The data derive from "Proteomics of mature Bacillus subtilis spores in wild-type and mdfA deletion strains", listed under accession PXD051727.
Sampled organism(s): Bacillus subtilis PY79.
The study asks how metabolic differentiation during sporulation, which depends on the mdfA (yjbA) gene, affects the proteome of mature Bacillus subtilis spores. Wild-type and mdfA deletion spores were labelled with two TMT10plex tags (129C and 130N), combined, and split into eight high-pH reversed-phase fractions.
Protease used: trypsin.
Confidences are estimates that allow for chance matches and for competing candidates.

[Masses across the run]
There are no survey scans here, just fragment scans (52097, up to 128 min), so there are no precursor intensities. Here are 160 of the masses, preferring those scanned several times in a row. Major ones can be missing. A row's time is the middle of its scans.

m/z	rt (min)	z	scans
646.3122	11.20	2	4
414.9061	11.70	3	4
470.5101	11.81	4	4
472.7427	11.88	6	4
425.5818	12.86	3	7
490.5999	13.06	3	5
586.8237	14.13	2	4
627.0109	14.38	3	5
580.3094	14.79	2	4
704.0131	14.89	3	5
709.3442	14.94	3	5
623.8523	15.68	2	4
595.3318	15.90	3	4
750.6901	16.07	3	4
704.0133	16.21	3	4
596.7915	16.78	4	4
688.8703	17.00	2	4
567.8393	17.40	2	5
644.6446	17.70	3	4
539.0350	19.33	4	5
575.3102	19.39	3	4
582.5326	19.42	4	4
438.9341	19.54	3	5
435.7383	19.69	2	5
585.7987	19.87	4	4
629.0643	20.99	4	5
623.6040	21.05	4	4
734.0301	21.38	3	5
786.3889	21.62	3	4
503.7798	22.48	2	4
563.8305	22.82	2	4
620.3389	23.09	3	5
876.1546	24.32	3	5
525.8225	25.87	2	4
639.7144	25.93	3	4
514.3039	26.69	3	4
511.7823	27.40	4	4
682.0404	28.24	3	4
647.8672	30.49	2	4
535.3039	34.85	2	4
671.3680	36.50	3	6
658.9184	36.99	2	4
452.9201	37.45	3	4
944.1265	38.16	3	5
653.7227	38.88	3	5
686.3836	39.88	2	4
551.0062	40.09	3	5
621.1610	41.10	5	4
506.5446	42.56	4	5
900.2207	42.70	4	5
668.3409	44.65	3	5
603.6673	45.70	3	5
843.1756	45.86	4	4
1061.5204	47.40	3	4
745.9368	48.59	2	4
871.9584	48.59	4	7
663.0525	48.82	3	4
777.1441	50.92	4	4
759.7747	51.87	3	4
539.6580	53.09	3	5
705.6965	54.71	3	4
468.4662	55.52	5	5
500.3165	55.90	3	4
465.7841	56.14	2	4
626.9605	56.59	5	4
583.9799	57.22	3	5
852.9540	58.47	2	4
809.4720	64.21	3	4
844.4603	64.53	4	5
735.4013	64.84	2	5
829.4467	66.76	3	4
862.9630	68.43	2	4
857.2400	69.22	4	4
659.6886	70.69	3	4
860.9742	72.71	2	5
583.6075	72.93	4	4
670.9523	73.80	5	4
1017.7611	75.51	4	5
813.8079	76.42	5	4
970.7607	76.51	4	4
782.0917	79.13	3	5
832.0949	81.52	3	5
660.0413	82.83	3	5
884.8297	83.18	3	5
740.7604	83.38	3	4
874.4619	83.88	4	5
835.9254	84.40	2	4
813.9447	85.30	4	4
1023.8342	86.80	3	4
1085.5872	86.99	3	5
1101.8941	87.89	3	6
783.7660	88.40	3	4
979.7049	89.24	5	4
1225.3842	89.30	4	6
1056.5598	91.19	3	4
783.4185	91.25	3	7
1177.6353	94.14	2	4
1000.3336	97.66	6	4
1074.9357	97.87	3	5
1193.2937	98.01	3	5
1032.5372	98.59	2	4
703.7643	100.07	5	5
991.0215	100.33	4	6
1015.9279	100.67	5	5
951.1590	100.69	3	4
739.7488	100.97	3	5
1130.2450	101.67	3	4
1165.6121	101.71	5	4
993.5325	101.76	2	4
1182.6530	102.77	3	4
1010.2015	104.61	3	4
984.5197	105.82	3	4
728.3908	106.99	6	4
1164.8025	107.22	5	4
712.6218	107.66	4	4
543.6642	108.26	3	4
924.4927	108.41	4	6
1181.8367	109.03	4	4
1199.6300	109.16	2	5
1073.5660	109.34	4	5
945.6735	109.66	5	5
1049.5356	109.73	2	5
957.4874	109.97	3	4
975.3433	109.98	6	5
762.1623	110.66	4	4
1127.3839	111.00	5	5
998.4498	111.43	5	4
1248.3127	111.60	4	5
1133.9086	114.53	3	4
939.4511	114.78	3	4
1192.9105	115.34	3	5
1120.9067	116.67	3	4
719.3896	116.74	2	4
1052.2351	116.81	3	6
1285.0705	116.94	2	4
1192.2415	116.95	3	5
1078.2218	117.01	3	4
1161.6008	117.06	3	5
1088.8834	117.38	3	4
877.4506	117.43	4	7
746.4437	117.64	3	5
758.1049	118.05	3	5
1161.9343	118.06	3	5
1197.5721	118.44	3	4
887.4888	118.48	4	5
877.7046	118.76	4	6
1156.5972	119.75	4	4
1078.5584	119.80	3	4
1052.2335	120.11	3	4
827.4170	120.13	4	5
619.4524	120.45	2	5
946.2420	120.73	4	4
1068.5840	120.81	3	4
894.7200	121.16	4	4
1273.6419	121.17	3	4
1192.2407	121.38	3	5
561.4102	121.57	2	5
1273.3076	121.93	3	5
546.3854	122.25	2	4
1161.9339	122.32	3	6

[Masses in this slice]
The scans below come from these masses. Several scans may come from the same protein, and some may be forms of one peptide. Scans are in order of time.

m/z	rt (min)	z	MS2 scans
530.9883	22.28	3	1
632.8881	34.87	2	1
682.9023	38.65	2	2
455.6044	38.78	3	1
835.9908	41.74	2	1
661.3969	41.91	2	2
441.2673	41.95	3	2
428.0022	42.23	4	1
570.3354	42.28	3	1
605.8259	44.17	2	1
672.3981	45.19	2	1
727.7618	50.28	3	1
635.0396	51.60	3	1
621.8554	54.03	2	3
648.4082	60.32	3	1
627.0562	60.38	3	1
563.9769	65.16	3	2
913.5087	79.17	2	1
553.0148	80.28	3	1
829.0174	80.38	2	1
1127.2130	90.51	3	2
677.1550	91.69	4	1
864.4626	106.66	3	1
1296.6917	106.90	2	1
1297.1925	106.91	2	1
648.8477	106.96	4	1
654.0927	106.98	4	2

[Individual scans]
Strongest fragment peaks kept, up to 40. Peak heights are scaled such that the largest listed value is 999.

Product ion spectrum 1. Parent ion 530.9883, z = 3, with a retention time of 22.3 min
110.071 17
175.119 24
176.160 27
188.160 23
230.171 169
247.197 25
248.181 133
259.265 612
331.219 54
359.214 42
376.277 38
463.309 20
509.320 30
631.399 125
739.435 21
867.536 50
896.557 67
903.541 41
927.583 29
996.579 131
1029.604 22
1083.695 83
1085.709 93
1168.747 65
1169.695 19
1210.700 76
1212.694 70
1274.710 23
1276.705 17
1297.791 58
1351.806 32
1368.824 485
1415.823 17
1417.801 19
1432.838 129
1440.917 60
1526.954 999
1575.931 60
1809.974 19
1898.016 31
Top candidate: [TMT6plex]-EM[Oxidation]PK[TMT6plex]PASK[TMT6plex], 0.90
Ions assigned: 230.171: tag ion | 631.399: y4 | 1085.709: y6 | 896.557: b4-CH4SO | 1168.747: y7-CH4SO | 331.219: a1 | 359.214: b1 | 376.277: y1 | 463.309: y2

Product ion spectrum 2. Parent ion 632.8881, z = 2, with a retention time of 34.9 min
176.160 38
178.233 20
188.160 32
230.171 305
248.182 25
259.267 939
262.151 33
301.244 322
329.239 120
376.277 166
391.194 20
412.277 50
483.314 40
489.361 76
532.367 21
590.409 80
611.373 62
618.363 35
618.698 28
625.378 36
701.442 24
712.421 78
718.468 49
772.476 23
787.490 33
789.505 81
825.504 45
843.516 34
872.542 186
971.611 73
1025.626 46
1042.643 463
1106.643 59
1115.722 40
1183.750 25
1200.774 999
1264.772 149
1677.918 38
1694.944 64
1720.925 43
Top candidate: [TMT6plex]-VM[Oxidation]AQTIK[TMT6plex], 0.99
Ions assigned: 301.244: a1 | 230.171: tag ion | 872.542: y6-CH4SO | 376.277: y1 | 1264.772: prec | 329.239: b1 | 789.505: y5 | 590.409: y3 | 712.421: b5-CH4SO | 489.361: y2 | 611.373: b4-CH4SO | 412.277: b2-CH4SO | 718.468: y4 | 825.504: b6-CH4SO | 483.314: b3-CH4SO | 701.442: y4-NH3 | 772.476: y5-NH3

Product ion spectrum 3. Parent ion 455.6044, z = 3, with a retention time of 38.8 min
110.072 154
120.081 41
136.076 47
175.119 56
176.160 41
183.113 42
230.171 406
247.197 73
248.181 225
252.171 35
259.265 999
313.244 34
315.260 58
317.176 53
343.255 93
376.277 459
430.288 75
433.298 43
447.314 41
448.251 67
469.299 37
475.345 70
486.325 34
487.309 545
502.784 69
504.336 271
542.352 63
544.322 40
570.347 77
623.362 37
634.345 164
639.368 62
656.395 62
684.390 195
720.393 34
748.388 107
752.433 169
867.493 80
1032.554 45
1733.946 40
Top candidate: [TMT6plex]-ISGM[Oxidation]NLQK[TMT6plex], 0.99
Ions assigned: 487.309: b3 | 376.277: y1 | 230.171: tag ion | 504.336: y2 | 684.390: b5-CH4SO | 634.345: b4 | 748.388: b5 | 343.255: b1 | 570.347: b4-CH4SO | 430.288: b2 | 315.260: a1 | 469.299: b3-H2O | 486.325: y2-H2O | 720.393: a5

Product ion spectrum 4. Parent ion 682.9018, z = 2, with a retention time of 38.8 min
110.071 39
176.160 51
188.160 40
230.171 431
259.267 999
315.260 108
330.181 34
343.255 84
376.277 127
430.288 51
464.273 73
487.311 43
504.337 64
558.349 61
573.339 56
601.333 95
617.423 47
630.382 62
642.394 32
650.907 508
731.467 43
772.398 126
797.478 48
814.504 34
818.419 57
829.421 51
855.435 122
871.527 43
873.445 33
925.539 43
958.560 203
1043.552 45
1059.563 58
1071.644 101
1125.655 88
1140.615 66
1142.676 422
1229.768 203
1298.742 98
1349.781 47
Same neutral mass as scan 3, at another charge and at about the same time. The peaks in common include that scan's b1, b2, b3, y1 and y2.
Top candidate: [TMT6plex]-ISGM[Oxidation]NLQK[TMT6plex], 0.90
Ions assigned: 650.907: prec-CH4SO++ | 230.171: tag ion | 958.560: y7-CH4SO | 376.277: y1 | 315.260: a1 | 343.255: b1 | 504.337: y2 | 430.288: b2 | 797.478: b6-CH4SO | 617.423: y3 | 487.311: b3 | 731.467: y4 | 871.527: y6-CH4SO | 925.539: b7-CH4SO | 814.504: y5-CH4SO

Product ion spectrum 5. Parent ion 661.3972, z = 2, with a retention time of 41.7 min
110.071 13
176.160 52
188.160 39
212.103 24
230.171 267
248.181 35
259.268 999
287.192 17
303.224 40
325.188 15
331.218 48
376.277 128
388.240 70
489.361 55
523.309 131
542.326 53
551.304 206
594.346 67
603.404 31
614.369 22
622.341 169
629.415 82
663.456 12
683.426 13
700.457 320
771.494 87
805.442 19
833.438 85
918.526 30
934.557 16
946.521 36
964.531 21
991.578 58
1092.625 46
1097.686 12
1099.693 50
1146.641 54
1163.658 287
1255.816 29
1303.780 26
Top candidate: [TMT6plex]-TGYAPNLK[TMT6plex], 0.99
Ions assigned: 700.457: y4 | 230.171: tag ion | 551.304: b3 | 622.341: b4 | 523.309: a3 | 376.277: y1 | 771.494: y5 | 833.438: b6 | 388.240: b2 | 594.346: a4 | 991.578: y7 | 489.361: y2 | 331.218: b1 | 303.224: a1 | 946.521: b7 | 603.404: y3 | 918.526: a7 | 805.442: a6 | 934.557: y6 | 325.188: int(PNL) | 683.426: y4-NH3

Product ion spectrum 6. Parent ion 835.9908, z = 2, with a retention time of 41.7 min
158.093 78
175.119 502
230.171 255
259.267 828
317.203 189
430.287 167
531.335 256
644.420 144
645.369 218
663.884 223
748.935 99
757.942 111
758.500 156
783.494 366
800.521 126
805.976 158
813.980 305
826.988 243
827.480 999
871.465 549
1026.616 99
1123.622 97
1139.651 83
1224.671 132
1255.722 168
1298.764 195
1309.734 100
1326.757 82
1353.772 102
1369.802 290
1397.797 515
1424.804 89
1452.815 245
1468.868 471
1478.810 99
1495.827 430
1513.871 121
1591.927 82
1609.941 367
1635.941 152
Top candidate: [TMT6plex]-SLTLRPEGTAAAVR, 0.99
Ions assigned: 827.480: prec-NH3++ | 871.465: y9 | 1397.797: b12 | 175.119: y1 | 783.494: b5-NH3 | 1369.802: a12 | 531.335: b3 | 230.171: tag ion | 826.988: prec-H2O++ | 663.884: b11++ | 645.369: y7 | 1298.764: a11 | 317.203: b1 | 1255.722: b10 | 430.287: b2 | 644.420: b4 | 1224.671: y12-NH3 | 800.521: b5 | 1309.734: b11-NH3 | 748.935: b13++ | 1026.616: b7 | 1123.622: y11-NH3 | 1326.757: b11 | 158.093: y1-NH3

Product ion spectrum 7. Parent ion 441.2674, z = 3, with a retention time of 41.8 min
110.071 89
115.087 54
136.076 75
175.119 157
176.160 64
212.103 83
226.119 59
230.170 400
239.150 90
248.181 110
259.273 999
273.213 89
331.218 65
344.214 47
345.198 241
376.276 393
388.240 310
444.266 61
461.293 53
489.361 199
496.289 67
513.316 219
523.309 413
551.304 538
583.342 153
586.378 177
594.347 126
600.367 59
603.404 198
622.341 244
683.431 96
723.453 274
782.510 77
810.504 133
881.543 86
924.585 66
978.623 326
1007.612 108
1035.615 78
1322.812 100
Same neutral mass as scan 5, at another charge and at about the same time. Recurring here: scan 5's b1, b2, b3, b4, y1, y2 and y3.
Top candidate: [TMT6plex]-TGYAPNLK[TMT6plex], 0.99
Ions assigned: 551.304: b3 | 523.309: a3 | 230.170: tag ion | 376.276: y1 | 388.240: b2 | 622.341: b4 | 489.361: y2 | 603.404: y3 | 586.378: y3-NH3 | 594.347: a4 | 683.431: y4-NH3 | 136.076: imm Y | 496.289: y7++ | 331.218: b1

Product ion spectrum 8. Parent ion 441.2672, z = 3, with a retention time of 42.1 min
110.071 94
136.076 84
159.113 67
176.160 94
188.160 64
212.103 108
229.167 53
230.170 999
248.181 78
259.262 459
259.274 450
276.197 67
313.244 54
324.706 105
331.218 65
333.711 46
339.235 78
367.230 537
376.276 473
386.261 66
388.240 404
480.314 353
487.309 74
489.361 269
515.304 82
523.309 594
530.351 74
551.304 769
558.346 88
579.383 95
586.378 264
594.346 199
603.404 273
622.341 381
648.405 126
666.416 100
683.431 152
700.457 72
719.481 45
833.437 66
Same neutral mass as scan 5, at another charge and at about the same time. Shared peaks include scan 5's b2, b3, b4, b6, y1, y2, y3 and y4.
Top candidate: [TMT6plex]-TGYAPNLK[TMT6plex], 0.99
Ions assigned: 230.170: tag ion | 551.304: b3 | 523.309: a3 | 376.276: y1 | 388.240: b2 | 622.341: b4 | 603.404: y3 | 489.361: y2 | 586.378: y3-NH3 | 594.346: a4 | 683.431: y4-NH3 | 212.103: int(PN) | 136.076: imm Y | 700.457: y4 | 833.437: b6 | 331.218: b1

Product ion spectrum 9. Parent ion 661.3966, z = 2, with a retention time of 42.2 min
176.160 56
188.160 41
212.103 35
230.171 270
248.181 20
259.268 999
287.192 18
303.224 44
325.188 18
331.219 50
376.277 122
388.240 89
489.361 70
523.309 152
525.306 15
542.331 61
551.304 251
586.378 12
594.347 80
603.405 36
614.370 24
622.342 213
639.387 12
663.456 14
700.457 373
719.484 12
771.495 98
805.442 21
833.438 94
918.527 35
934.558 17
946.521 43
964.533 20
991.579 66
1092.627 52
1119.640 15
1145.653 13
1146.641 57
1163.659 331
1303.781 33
Same neutral mass as scan 8, at another charge and at about the same time. Recurring here: that scan's b2, b3, b4, b6, y1, y2, y3 and y4.
Top candidate: [TMT6plex]-TGYAPNLK[TMT6plex], 0.99
Ions assigned: 700.457: y4 | 230.171: tag ion | 551.304: b3 | 622.342: b4 | 523.309: a3 | 376.277: y1 | 771.495: y5 | 833.438: b6 | 388.240: b2 | 594.347: a4 | 489.361: y2 | 991.579: y7 | 331.219: b1 | 303.224: a1 | 946.521: b7 | 603.405: y3 | 212.103: int(PN) | 918.527: a7 | 805.442: a6 | 325.188: int(PNL) | 934.558: y6 | 586.378: y3-NH3

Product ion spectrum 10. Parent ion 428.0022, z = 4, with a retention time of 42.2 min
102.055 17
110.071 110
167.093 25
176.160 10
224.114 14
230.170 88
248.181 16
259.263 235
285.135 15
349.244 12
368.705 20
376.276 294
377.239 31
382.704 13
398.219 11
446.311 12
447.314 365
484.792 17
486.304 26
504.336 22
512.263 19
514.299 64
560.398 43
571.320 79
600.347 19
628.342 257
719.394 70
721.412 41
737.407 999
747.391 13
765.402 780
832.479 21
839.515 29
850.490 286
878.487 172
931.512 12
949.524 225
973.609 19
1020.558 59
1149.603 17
Top candidate: [TMT6plex]-FHGGHIAAEIAK[TMT6plex], 0.99
Ions assigned: 737.407: a5 | 765.402: b5 | 447.314: y2 | 376.276: y1 | 850.490: a6 | 628.342: b4 | 949.524: b7 | 878.487: b6 | 110.071: imm H | 230.170: tag ion | 571.320: b3 | 514.299: b2 | 1020.558: b8 | 560.398: y3 | 377.239: b1 | 486.304: a2 | 600.347: a4 | 1149.603: b9 | 102.055: imm E | 747.391: b5-H2O | 349.244: a1 | 931.512: b7-H2O

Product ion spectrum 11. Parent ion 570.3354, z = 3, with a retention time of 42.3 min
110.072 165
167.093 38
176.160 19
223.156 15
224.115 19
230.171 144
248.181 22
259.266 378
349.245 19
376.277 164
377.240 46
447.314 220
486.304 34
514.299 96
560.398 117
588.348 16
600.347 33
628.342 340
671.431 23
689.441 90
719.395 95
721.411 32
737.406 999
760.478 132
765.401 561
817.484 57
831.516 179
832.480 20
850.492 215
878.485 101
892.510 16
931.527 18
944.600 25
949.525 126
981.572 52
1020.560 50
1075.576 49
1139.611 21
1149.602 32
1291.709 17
The same neutral mass as scan 10, at another charge and at about the same time. Recurring here: that scan's b5, b6, b7, b8, b9, y1, y2 and y3.
Top candidate: [TMT6plex]-FHGGHIAAEIAK[TMT6plex], 0.99
Ions assigned: 737.406: a5 | 765.401: b5 | 628.342: b4 | 447.314: y2 | 850.492: a6 | 831.516: y6 | 110.072: imm H | 376.277: y1 | 230.171: tag ion | 760.478: y5 | 949.525: b7 | 560.398: y3 | 878.485: b6 | 514.299: b2 | 689.441: y4 | 1020.560: b8 | 377.240: b1 | 486.304: a2 | 600.347: a4 | 1149.602: b9 | 944.600: y7 | 671.431: y4-H2O | 349.245: a1

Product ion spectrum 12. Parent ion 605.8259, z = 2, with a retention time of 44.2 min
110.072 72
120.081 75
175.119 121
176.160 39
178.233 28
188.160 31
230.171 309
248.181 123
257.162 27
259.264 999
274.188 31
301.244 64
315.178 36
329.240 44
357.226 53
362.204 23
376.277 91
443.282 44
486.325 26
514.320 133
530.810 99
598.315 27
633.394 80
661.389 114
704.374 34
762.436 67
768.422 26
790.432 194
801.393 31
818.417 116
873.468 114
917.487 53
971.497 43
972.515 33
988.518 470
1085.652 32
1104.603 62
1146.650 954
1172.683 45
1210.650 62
Top candidate: [TMT6plex]-VNAFEM[Oxidation]VR, 0.99
Ions assigned: 230.171: tag ion | 790.432: b5 | 514.320: b3 | 175.119: y1 | 818.417: y7-CH4SO | 873.468: b6-CH4SO | 661.389: b4 | 633.394: a4 | 120.081: imm F | 762.436: a5 | 301.244: a1 | 1210.650: prec | 357.226: y3-CH4SO | 329.240: b1 | 443.282: b2 | 704.374: y6-CH4SO | 274.188: y2 | 257.162: y2-NH3 | 486.325: a3

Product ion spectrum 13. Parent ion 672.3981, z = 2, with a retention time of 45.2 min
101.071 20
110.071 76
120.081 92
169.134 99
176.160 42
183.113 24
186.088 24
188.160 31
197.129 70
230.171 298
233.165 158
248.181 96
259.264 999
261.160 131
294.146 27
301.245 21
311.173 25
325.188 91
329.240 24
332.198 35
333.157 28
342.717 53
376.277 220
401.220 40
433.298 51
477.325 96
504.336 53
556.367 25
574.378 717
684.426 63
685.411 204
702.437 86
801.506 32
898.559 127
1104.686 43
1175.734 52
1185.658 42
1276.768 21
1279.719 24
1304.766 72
Top candidate: LFANPVQPTK[TMT6plex], 0.99
Ions assigned: 574.378: y3 | 230.171: tag ion | 376.277: y1 | 685.411: y4-NH3 | 233.165: a2 | 261.160: b2 | 898.559: y6 | 169.134: int(PV-CO) | 477.325: y2 | 120.081: imm F | 325.188: int(PVQ) | 702.437: y4 | 197.129: int(PV) | 684.426: y4-H2O | 332.198: b3 | 801.506: y5 | 333.157: int(FAN) | 556.367: y3-H2O | 311.173: int(NPV) | 186.088: int(AN) | 101.071: imm Q

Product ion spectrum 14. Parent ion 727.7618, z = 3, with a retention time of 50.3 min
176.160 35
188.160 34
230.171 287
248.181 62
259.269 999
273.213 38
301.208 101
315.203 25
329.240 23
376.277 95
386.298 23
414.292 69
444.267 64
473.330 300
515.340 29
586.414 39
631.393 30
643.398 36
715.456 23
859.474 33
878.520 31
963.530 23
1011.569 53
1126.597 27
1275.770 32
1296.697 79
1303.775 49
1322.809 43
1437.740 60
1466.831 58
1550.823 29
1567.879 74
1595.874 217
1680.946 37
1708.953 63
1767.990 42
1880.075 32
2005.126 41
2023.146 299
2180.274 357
Top candidate: [TMT6plex]-AITQSESK[TMT6plex]YEIPK[TMT6plex], 0.99
Ions assigned: 473.330: y2 | 230.171: tag ion | 1595.874: b10 | 301.208: b1 | 376.277: y1 | 1567.879: a10 | 414.292: b2 | 1708.953: b11 | 1466.831: b9 | 1303.775: b8 | 1322.809: y7 | 1767.990: y11 | 586.414: y3 | 273.213: a1 | 643.398: b4 | 859.474: b6 | 1275.770: a8 | 878.520: y5 | 515.340: b3 | 386.298: a2 | 715.456: y4

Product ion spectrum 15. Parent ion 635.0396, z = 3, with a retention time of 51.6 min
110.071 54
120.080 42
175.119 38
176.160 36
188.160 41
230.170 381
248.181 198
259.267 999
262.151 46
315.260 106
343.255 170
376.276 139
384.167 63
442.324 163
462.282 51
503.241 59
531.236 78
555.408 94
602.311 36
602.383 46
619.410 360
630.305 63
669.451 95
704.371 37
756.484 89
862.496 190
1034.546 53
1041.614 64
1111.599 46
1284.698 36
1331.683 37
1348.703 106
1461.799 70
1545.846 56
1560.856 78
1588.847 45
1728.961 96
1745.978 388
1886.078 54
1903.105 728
Top candidate: [TMT6plex]-LVINSLGDQDSRK[TMT6plex], 0.99
Ions assigned: 1903.105: prec | 230.170: tag ion | 619.410: y3 | 862.496: y5 | 343.255: b1 | 442.324: b2 | 376.276: y1 | 315.260: a1 | 1348.703: y10 | 669.451: b4 | 555.408: b3 | 756.484: b5 | 1560.856: y12 | 1461.799: y11 | 1041.614: b8 | 1034.546: y7 | 602.383: y3-NH3 | 1331.683: y10-NH3 | 1284.698: b10

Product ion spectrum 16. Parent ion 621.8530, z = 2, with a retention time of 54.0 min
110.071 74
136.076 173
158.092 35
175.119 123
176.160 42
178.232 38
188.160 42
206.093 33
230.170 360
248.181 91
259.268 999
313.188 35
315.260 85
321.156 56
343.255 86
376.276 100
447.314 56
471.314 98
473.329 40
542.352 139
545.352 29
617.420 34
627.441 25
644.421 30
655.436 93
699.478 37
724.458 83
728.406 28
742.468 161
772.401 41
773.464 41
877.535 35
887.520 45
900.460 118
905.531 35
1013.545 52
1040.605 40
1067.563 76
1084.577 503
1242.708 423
Top candidate: [TMT6plex]-IQALSYYR, 0.99
Ions assigned: 1242.708: prec | 230.170: tag ion | 136.076: imm Y | 742.468: b5 | 542.352: b3 | 175.119: y1 | 900.460: y7 | 471.314: b2 | 655.436: b4 | 343.255: b1 | 315.260: a1 | 724.458: b5-H2O | 321.156: y2-NH3 | 887.520: b6-H2O | 772.401: y6 | 313.188: int(QAL) | 905.531: b6 | 877.535: a6 | 158.092: y1-NH3 | 627.441: a4

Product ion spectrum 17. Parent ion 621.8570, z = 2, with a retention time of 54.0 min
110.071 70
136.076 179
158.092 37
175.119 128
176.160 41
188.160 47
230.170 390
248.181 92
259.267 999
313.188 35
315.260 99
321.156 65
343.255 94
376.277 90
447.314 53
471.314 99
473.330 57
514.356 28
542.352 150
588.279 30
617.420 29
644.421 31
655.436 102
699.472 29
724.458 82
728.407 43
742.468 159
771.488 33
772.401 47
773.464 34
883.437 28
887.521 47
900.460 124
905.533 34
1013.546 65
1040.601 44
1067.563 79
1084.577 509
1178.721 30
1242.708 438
Same precursor as scan 16 and at about the same time. Shared peaks include scan 16's b2, b3, b4, b5, b6, y1, y6 and y7.
Top candidate: [TMT6plex]-IQALSYYR, 0.99
Ions assigned: 1242.708: prec | 230.170: tag ion | 136.076: imm Y | 742.468: b5 | 542.352: b3 | 175.119: y1 | 900.460: y7 | 655.436: b4 | 315.260: a1 | 471.314: b2 | 343.255: b1 | 724.458: b5-H2O | 321.156: y2-NH3 | 887.521: b6-H2O | 772.401: y6 | 158.092: y1-NH3 | 313.188: int(QAL) | 905.533: b6 | 588.279: y4 | 514.356: a3 | 883.437: y7-NH3

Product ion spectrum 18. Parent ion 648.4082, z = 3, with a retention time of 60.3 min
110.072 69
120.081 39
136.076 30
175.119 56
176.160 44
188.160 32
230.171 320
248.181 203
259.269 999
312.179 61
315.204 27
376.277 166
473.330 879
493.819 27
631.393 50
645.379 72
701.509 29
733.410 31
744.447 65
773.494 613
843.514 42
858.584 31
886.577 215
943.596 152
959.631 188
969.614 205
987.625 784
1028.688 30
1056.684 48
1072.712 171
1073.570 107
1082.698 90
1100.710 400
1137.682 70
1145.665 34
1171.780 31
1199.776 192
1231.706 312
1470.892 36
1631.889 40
Top candidate: [TMT6plex]-K[TMT6plex]ADLTIVVGDPK[TMT6plex], 0.99
Ions assigned: 473.330: y2 | 987.625: b5 | 773.494: b3 | 1100.710: b6 | 230.171: tag ion | 886.577: b4 | 969.614: b5-H2O | 1199.776: b7 | 959.631: a5 | 1072.712: a6 | 376.277: y1 | 1082.698: b6-H2O | 645.379: y4 | 744.447: y5 | 843.514: y6 | 1470.892: b10 | 858.584: a4 | 1171.780: a7

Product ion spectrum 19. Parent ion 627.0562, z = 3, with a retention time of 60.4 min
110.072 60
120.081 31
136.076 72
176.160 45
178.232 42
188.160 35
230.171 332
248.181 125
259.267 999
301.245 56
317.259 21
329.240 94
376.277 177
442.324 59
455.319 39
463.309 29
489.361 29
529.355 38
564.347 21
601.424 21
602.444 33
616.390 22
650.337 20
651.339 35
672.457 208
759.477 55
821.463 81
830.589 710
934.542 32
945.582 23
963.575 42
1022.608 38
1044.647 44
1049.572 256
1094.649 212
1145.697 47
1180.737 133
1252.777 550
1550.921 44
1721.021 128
Top candidate: [TMT6plex]-VLSYELDPK[TMT6plex]K[TMT6plex], 0.99
Ions assigned: 830.589: y3 | 230.171: tag ion | 1049.572: b7 | 376.277: y1 | 329.240: b1 | 821.463: b5 | 136.076: imm Y | 442.324: b2 | 301.245: a1 | 1550.921: y9 | 529.355: b3 | 934.542: b6

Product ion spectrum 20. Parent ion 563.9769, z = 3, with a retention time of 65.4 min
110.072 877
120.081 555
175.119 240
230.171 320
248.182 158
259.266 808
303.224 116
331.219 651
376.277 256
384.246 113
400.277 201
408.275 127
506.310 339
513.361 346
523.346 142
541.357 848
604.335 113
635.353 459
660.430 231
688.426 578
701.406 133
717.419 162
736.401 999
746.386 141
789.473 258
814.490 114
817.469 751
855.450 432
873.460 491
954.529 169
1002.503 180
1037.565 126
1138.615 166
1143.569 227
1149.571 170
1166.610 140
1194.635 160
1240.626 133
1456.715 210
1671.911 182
Top candidate: [TMT6plex]-TPIFEHTELFAR, 0.99
Ions assigned: 736.401: y6 | 110.072: imm H | 541.357: b3 | 817.469: b5 | 331.219: b1 | 688.426: b4 | 120.081: imm F | 873.460: y7 | 635.353: y5 | 855.450: y7-H2O | 513.361: a3 | 506.310: y4 | 230.171: tag ion | 789.473: a5 | 175.119: y1 | 660.430: a4 | 400.277: a2 | 1002.503: y8 | 1149.571: y9 | 954.529: b6 | 523.346: b3-H2O | 1166.610: b8-H2O | 1037.565: b7-H2O | 303.224: a1

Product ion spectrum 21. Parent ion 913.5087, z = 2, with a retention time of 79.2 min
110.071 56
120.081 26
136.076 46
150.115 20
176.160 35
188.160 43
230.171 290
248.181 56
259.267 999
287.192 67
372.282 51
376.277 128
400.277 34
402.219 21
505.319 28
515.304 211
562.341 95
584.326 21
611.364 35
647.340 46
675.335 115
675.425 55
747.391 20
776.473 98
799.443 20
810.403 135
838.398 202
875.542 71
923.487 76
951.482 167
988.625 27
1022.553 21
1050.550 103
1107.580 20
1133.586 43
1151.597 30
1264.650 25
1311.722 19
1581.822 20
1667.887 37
Top candidate: [TMT6plex]-GIDC[Carbamidomethyl]YIVTLGEK[TMT6plex], 0.99
Ions assigned: 230.171: tag ion | 515.304: b3 | 838.398: b5 | 951.482: b6 | 810.403: a5 | 376.277: y1 | 675.335: b4 | 1050.550: b7 | 776.473: y5 | 562.341: y3 | 923.487: a6 | 875.542: y6 | 287.192: b1 | 675.425: y4 | 372.282: a2 | 647.340: a4 | 136.076: imm Y | 1133.586: b8-H2O | 400.277: b2 | 1151.597: b8 | 505.319: y2 | 988.625: y7 | 1022.553: a7 | 1311.722: y9

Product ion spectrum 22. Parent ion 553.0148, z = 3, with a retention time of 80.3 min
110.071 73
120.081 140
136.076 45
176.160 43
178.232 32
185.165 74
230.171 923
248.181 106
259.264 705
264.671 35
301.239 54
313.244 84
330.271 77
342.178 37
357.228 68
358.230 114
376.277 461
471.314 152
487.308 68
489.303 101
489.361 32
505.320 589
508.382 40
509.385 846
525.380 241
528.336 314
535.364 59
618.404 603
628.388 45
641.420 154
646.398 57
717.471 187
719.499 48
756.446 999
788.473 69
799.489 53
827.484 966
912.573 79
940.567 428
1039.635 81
Top candidate: [TMT6plex]-QIGIDALVIEK[TMT6plex], 0.99
Ions assigned: 756.446: b5 | 827.484: b6 | 230.171: tag ion | 618.404: y3 | 505.320: y2 | 376.277: y1 | 940.567: b7 | 528.336: b3 | 717.471: y4 | 641.420: b4 | 471.314: b2 | 358.230: b1 | 1039.635: b8 | 912.573: a7 | 487.308: y2-H2O | 799.489: a6

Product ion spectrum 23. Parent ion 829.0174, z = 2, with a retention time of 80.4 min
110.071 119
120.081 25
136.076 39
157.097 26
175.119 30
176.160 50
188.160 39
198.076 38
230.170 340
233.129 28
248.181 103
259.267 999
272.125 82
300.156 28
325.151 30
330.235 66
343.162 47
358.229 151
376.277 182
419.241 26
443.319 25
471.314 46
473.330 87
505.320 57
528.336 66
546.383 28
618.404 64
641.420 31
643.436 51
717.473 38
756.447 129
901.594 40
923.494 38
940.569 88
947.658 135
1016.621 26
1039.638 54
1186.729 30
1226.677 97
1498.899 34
The same neutral mass as scan 22, at another charge and at about the same time. Shared peaks include scan 22's b4, b5, b7, b8, y1, y2, y3 and y4.
Top candidate: [TMT6plex]-QIGIDALVIEK[TMT6plex], 0.99
Ions assigned: 230.170: tag ion | 376.277: y1 | 358.229: b1 | 756.447: b5 | 940.569: b7 | 330.235: a1 | 528.336: b3 | 618.404: y3 | 505.320: y2 | 1039.638: b8 | 471.314: b2 | 901.594: y6 | 717.473: y4 | 641.420: b4 | 1186.729: y9 | 300.156: int(IDA) | 1016.621: y7 | 443.319: a2

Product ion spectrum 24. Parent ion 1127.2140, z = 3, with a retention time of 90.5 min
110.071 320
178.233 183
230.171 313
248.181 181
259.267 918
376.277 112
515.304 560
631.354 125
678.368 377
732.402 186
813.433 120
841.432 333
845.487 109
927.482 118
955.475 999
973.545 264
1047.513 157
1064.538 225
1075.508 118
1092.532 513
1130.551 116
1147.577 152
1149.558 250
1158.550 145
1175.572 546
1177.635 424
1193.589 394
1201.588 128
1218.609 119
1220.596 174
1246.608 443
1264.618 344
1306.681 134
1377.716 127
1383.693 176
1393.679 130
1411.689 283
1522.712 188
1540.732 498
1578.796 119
Top candidate: [TMT6plex]-GLDYYNHTAFEIM[Oxidation]SNAEGFGAITTLAGGGR picked at isotope +1, 0.98
Ions assigned: 955.475: b6 | 515.304: b3 | 1175.572: b8-H2O | 1092.532: b7 | 1540.732: b11 | 1246.608: b9-H2O | 1177.635: y13 | 1193.589: b8 | 678.368: b4 | 1264.618: b9 | 841.432: b5 | 110.071: imm H | 230.171: tag ion | 1411.689: b10 | 973.545: y11 | 1064.538: a7 | 1522.712: b11-H2O | 732.402: y8 | 1383.693: a10 | 1306.681: y14 | 1393.679: b10-H2O | 1377.716: y15 | 631.354: y7 | 813.433: a5 | 1578.796: y17 | 927.482: a6 | 1075.508: b7-NH3 | 845.487: y9

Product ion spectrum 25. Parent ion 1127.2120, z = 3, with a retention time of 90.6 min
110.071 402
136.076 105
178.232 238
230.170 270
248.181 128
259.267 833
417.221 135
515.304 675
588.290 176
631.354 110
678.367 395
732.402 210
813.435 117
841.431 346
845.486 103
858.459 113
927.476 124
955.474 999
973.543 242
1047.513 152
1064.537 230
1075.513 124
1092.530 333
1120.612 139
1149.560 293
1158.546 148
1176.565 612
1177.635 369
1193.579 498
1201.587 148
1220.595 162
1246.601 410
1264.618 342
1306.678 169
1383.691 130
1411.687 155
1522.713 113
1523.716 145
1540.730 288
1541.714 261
Top candidate: [TMT6plex]-GLDYYNHTAFEIM[Oxidation]SNAEGFGAITTLAGGGR picked at isotope +1, 0.80; [TMT6plex]-GLDYYNHTAFEIM[Oxidation]SN[Deamidated]AEGFGAITTLAGGGR, 0.15
Ions assigned (best match): 955.474: b6 | 515.304: b3 | 1176.565: b8-NH3 | 1193.579: b8 | 1246.601: b9-H2O | 110.071: imm H | 678.367: b4 | 1177.635: y13 | 841.431: b5 | 1264.618: b9 | 1092.530: b7 | 1540.730: b11 | 230.170: tag ion | 973.543: y11 | 1064.537: a7 | 732.402: y8 | 588.290: b8-H2O++ | 1306.678: y14 | 1411.687: b10 | 1523.716: b11-NH3 | 1120.612: y12 | 417.221: y5 | 1383.691: a10 | 927.476: a6 | 1075.513: b7-NH3 | 813.435: a5 | 1522.713: b11-H2O | 631.354: y7 | 136.076: imm Y | 845.486: y9

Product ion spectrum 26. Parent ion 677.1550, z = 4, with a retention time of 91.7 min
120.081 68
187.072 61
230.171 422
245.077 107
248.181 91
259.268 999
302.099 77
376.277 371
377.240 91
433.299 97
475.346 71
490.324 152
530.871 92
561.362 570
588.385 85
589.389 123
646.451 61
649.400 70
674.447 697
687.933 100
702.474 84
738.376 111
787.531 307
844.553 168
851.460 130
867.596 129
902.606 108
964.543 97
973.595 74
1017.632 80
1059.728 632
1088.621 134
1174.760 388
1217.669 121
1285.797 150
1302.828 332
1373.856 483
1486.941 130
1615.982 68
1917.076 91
Top candidate: [TMT6plex]-FIAILGEDELAQN[Deamidated]K[TMT6plex]INVK[TMT6plex] picked at isotope +2, 0.90
Ions assigned: 674.447: b4 | 1059.728: y5 | 561.362: b3 | 1373.856: y8 | 230.171: tag ion | 1174.760: y6 | 376.277: y1 | 1302.828: y7 | 787.531: b5 | 844.553: b6 | 490.324: b2 | 1285.797: y7-NH3 | 1088.621: b8 | 1486.941: y9 | 589.389: y3 | 1217.669: b9 | 245.077: int(ED) | 1917.076: y13 | 377.240: b1 | 702.474: y4 | 302.099: int(GED) | 973.595: b7 | 475.346: y2 | 120.081: imm F | 1615.982: y10 | 187.072: int(GE) | 646.451: a4

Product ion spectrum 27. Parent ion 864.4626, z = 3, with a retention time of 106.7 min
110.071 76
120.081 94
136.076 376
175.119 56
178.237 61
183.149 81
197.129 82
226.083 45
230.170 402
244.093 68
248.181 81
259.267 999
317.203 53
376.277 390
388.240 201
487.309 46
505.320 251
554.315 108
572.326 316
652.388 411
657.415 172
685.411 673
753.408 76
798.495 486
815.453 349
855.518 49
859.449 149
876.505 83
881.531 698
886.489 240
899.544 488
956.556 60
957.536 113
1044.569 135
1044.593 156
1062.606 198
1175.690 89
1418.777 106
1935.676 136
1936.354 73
Top candidate: [TMT6plex]-SAPSILTYLNEESAAYFEK[TMT6plex], 0.99
Ions assigned: 881.531: b7-H2O | 685.411: b5 | 899.544: b7 | 798.495: b6 | 652.388: y3 | 230.170: tag ion | 376.277: y1 | 136.076: imm Y | 815.453: y4 | 572.326: b4 | 505.320: y2 | 886.489: y5 | 388.240: b2 | 1062.606: b8 | 657.415: a5 | 1044.593: b8-H2O | 1044.569: y7 | 957.536: y6 | 554.315: b4-H2O | 1418.777: b11 | 120.081: imm F | 1175.690: b9 | 244.093: int(NE) | 317.203: b1 | 487.309: y2-H2O | 226.083: int(NE-H2O)

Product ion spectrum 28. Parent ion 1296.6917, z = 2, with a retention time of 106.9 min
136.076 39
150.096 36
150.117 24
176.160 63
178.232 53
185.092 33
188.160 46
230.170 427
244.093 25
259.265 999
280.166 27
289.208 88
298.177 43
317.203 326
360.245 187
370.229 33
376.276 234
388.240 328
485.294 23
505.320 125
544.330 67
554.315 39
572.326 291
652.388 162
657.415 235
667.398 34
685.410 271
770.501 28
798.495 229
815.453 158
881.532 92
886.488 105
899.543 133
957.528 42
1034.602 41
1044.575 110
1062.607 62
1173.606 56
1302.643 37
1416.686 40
Top candidate: [TMT6plex]-SAPSILTYLNEESAAYFEK[TMT6plex] picked at isotope +1, 0.99
Ions assigned: 230.170: tag ion | 388.240: b2 | 317.203: b1 | 572.326: b4 | 685.410: b5 | 657.415: a5 | 376.276: y1 | 798.495: b6 | 360.245: a2 | 652.388: y3 | 815.453: y4 | 899.543: b7 | 505.320: y2 | 886.488: y5 | 881.532: b7-H2O | 289.208: a1 | 544.330: a4 | 1062.607: b8 | 1173.606: y8 | 298.177: int(PSI) | 957.528: y6 | 1416.686: y10 | 136.076: imm Y | 554.315: b4-H2O | 1302.643: y9 | 667.398: b5-H2O | 370.229: b2-H2O | 185.092: int(PS) | 770.501: a6 | 280.166: int(PSI-H2O) | 244.093: int(NE) | 485.294: b3

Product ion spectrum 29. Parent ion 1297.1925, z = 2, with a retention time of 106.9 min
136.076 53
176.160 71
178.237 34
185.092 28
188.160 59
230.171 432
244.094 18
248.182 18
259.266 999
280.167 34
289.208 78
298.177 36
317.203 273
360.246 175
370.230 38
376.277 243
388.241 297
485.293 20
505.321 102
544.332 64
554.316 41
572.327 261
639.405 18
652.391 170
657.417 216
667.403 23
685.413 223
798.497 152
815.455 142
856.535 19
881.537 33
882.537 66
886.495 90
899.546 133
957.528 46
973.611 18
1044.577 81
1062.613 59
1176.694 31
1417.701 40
Top candidate: [TMT6plex]-SAPSILTYLNEESAAYFEK[TMT6plex] picked at isotope +2, 0.98
Ions assigned: 230.171: tag ion | 388.241: b2 | 317.203: b1 | 572.327: b4 | 376.277: y1 | 685.413: b5 | 657.417: a5 | 360.246: a2 | 652.391: y3 | 798.497: b6 | 815.455: y4 | 899.546: b7 | 505.321: y2 | 886.495: y5 | 289.208: a1 | 882.537: b7-H2O 13C | 544.332: a4 | 1062.613: b8 | 136.076: imm Y | 957.528: y6 | 554.316: b4-H2O | 370.230: b2-H2O | 298.177: int(PSI) | 280.167: int(PSI-H2O) | 881.537: b7-H2O | 185.092: int(PS) | 667.403: b5-H2O | 485.293: b3 | 244.094: int(NE)

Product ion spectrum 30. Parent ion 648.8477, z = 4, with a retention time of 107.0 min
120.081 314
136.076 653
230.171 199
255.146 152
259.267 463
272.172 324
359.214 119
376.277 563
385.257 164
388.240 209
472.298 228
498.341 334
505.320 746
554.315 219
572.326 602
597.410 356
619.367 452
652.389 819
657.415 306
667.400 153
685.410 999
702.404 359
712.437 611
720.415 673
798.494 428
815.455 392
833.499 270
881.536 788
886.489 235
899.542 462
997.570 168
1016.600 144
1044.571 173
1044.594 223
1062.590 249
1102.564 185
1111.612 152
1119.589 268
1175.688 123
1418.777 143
Top candidate: [TMT6plex]-SAPSILTYLNEESAAYFEK[TMT6plex] picked at isotope +1, 0.99
Ions assigned: 685.410: b5 | 652.389: y3 | 881.536: b7-H2O | 505.320: y2 | 136.076: imm Y | 572.326: b4 | 376.277: y1 | 899.542: b7 | 798.494: b6 | 815.455: y4 | 120.081: imm F | 657.415: a5 | 886.489: y5 | 1044.594: b8-H2O | 554.315: b4-H2O | 388.240: b2 | 230.171: tag ion | 1102.564: y17++ | 667.400: b5-H2O | 1418.777: b11 | 1175.688: b9

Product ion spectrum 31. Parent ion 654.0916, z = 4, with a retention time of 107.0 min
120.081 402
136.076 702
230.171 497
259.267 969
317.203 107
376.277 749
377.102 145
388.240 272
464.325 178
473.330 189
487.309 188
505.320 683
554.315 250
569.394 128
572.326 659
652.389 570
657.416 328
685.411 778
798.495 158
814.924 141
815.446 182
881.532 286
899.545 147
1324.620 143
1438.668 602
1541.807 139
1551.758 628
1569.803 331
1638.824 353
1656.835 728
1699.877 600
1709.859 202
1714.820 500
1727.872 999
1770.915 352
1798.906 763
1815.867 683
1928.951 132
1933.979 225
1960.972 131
Compared with scan 27, this peptide measures about 21.97 Da heavier. Recurring here: that scan's b4, b5, b6, b7, y1, y2, y3 and y4.
Top candidate: [TMT6plex]-SAPSILTYLNEESAAYFEK[TMT6plex] and a sodium ion in place of a proton (+21.982 Da), position not fixed by the fragments, 0.90
Ions assigned: 1727.872: b14 | 685.411: b5 | 1798.906: b15 | 376.277: y1 | 1656.835: b13 | 136.076: imm Y | 505.320: y2 | 1815.867: y13 | 572.326: b4 | 1551.758: y11 | 1438.668: y10 | 1699.877: a14 | 652.389: y3 | 1714.820: y12 | 230.171: tag ion | 120.081: imm F | 1638.824: b13-H2O | 1770.915: a15 | 1569.803: b12 | 657.416: a5 | 881.532: b7-H2O | 388.240: b2 | 554.315: b4-H2O | 1709.859: b14-H2O | 487.309: y2-H2O | 815.446: y4 | 798.495: b6 | 899.545: b7 | 1324.620: y9 | 1541.807: a12 | 1928.951: y14 | 317.203: b1

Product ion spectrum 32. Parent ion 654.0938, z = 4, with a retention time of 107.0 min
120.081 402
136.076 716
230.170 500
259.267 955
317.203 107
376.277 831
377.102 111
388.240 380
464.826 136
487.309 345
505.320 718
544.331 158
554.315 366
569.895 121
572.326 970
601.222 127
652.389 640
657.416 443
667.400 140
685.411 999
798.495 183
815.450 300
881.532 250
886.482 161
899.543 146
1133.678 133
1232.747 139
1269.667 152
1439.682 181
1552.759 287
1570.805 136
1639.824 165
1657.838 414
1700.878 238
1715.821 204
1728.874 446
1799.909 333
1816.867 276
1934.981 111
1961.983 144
The same precursor as scan 31 and at about the same time. A modification may sit on another residue here, which would move the fragments between the two sites. Shared peaks include that scan's b4, b5, b6, b7, y1, y2, y3 and y4.
Top candidate: [TMT6plex]-SAPSILTYLNEESAAYFEK[TMT6plex] with a sodium ion in place of a proton (+21.982 Da); the site is not settled, 0.90
Ions assigned: 685.411: b5 | 572.326: b4 | 376.277: y1 | 505.320: y2 | 136.076: imm Y | 652.389: y3 | 230.170: tag ion | 657.416: a5 | 120.081: imm F | 388.240: b2 | 554.315: b4-H2O | 487.309: y2-H2O | 815.450: y4 | 881.532: b7-H2O | 798.495: b6 | 886.482: y5 | 544.331: a4 | 899.543: b7 | 1961.983: b16 | 667.400: b5-H2O | 317.203: b1

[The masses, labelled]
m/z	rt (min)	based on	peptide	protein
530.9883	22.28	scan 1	[TMT6plex]-EM[Oxidation]PK[TMT6plex]PASK[TMT6plex]	ymfM
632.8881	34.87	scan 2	[TMT6plex]-VM[Oxidation]AQTIK[TMT6plex]	ymfM
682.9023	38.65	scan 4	[TMT6plex]-ISGM[Oxidation]NLQK[TMT6plex]	ymfM
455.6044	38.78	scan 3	[TMT6plex]-ISGM[Oxidation]NLQK[TMT6plex]	ymfM
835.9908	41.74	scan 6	[TMT6plex]-SLTLRPEGTAAAVR	hisS
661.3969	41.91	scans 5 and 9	[TMT6plex]-TGYAPNLK[TMT6plex]	ymfM
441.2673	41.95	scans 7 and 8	[TMT6plex]-TGYAPNLK[TMT6plex]	ymfM
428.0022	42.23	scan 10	[TMT6plex]-FHGGHIAAEIAK[TMT6plex]	bdr
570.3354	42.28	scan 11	[TMT6plex]-FHGGHIAAEIAK[TMT6plex]	bdr
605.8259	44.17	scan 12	[TMT6plex]-VNAFEM[Oxidation]VR	bdr
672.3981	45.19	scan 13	LFANPVQPTK[TMT6plex]	hisS
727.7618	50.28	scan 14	[TMT6plex]-AITQSESK[TMT6plex]YEIPK[TMT6plex]	ymfM
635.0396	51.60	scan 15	[TMT6plex]-LVINSLGDQDSRK[TMT6plex]	hisS
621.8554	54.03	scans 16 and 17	[TMT6plex]-IQALSYYR	bdr
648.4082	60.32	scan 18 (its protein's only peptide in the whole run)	[TMT6plex]-K[TMT6plex]ADLTIVVGDPK[TMT6plex]	ispH (rests on one peptide)
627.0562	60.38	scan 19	[TMT6plex]-VLSYELDPK[TMT6plex]K[TMT6plex]	ymfM
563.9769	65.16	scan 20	[TMT6plex]-TPIFEHTELFAR	hisS
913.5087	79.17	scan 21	[TMT6plex]-GIDC[Carbamidomethyl]YIVTLGEK[TMT6plex]	hisS
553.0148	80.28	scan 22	[TMT6plex]-QIGIDALVIEK[TMT6plex]	bdr
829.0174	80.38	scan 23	[TMT6plex]-QIGIDALVIEK[TMT6plex]	bdr
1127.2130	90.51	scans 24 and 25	[TMT6plex]-GLDYYNHTAFEIM[Oxidation]SNAEGFGAITTLAGGGR picked at isotope +1	hisS
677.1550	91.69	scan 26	[TMT6plex]-FIAILGEDELAQN[Deamidated]K[TMT6plex]INVK[TMT6plex] picked at isotope +2	hisS
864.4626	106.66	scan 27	[TMT6plex]-SAPSILTYLNEESAAYFEK[TMT6plex]	hisS
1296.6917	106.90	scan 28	[TMT6plex]-SAPSILTYLNEESAAYFEK[TMT6plex] picked at isotope +1	hisS
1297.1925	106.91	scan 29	[TMT6plex]-SAPSILTYLNEESAAYFEK[TMT6plex] picked at isotope +2	hisS
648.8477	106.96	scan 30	[TMT6plex]-SAPSILTYLNEESAAYFEK[TMT6plex] picked at isotope +1	hisS
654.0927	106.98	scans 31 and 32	[TMT6plex]-SAPSILTYLNEESAAYFEK[TMT6plex], carrying a sodium ion in place of a proton (+21.982 Da) at an undetermined site	hisS

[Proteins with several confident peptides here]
- Scans 1, 2, 3, 4, 5, 7, 8, 9, 14 and 19: 6 peptides of Uncharacterized membrane protein YmfM (ymfM, O31771). These scans cover residues 72-87, 130-142, 248-255 and 262-278 of its 288 residues.
- Scans 6, 13, 15, 20, 21, 24, 25, 26, 27, 28, 29, 30, 31 and 32: 8 peptides of Histidine--tRNA ligase (hisS, O32039). These scans cover residues 41-52, 75-88, 95-104, 162-174, 220-238, 259-288, 329-340 and 382-399 of its 424 residues.
- Scans 10, 11, 12, 16, 17, 22 and 23: 4 peptides of Bacilliredoxin reductase Bdr (bdr, P50736). These scans cover residues 24-34, 74-81, 91-98 and 309-320 of its 324 residues.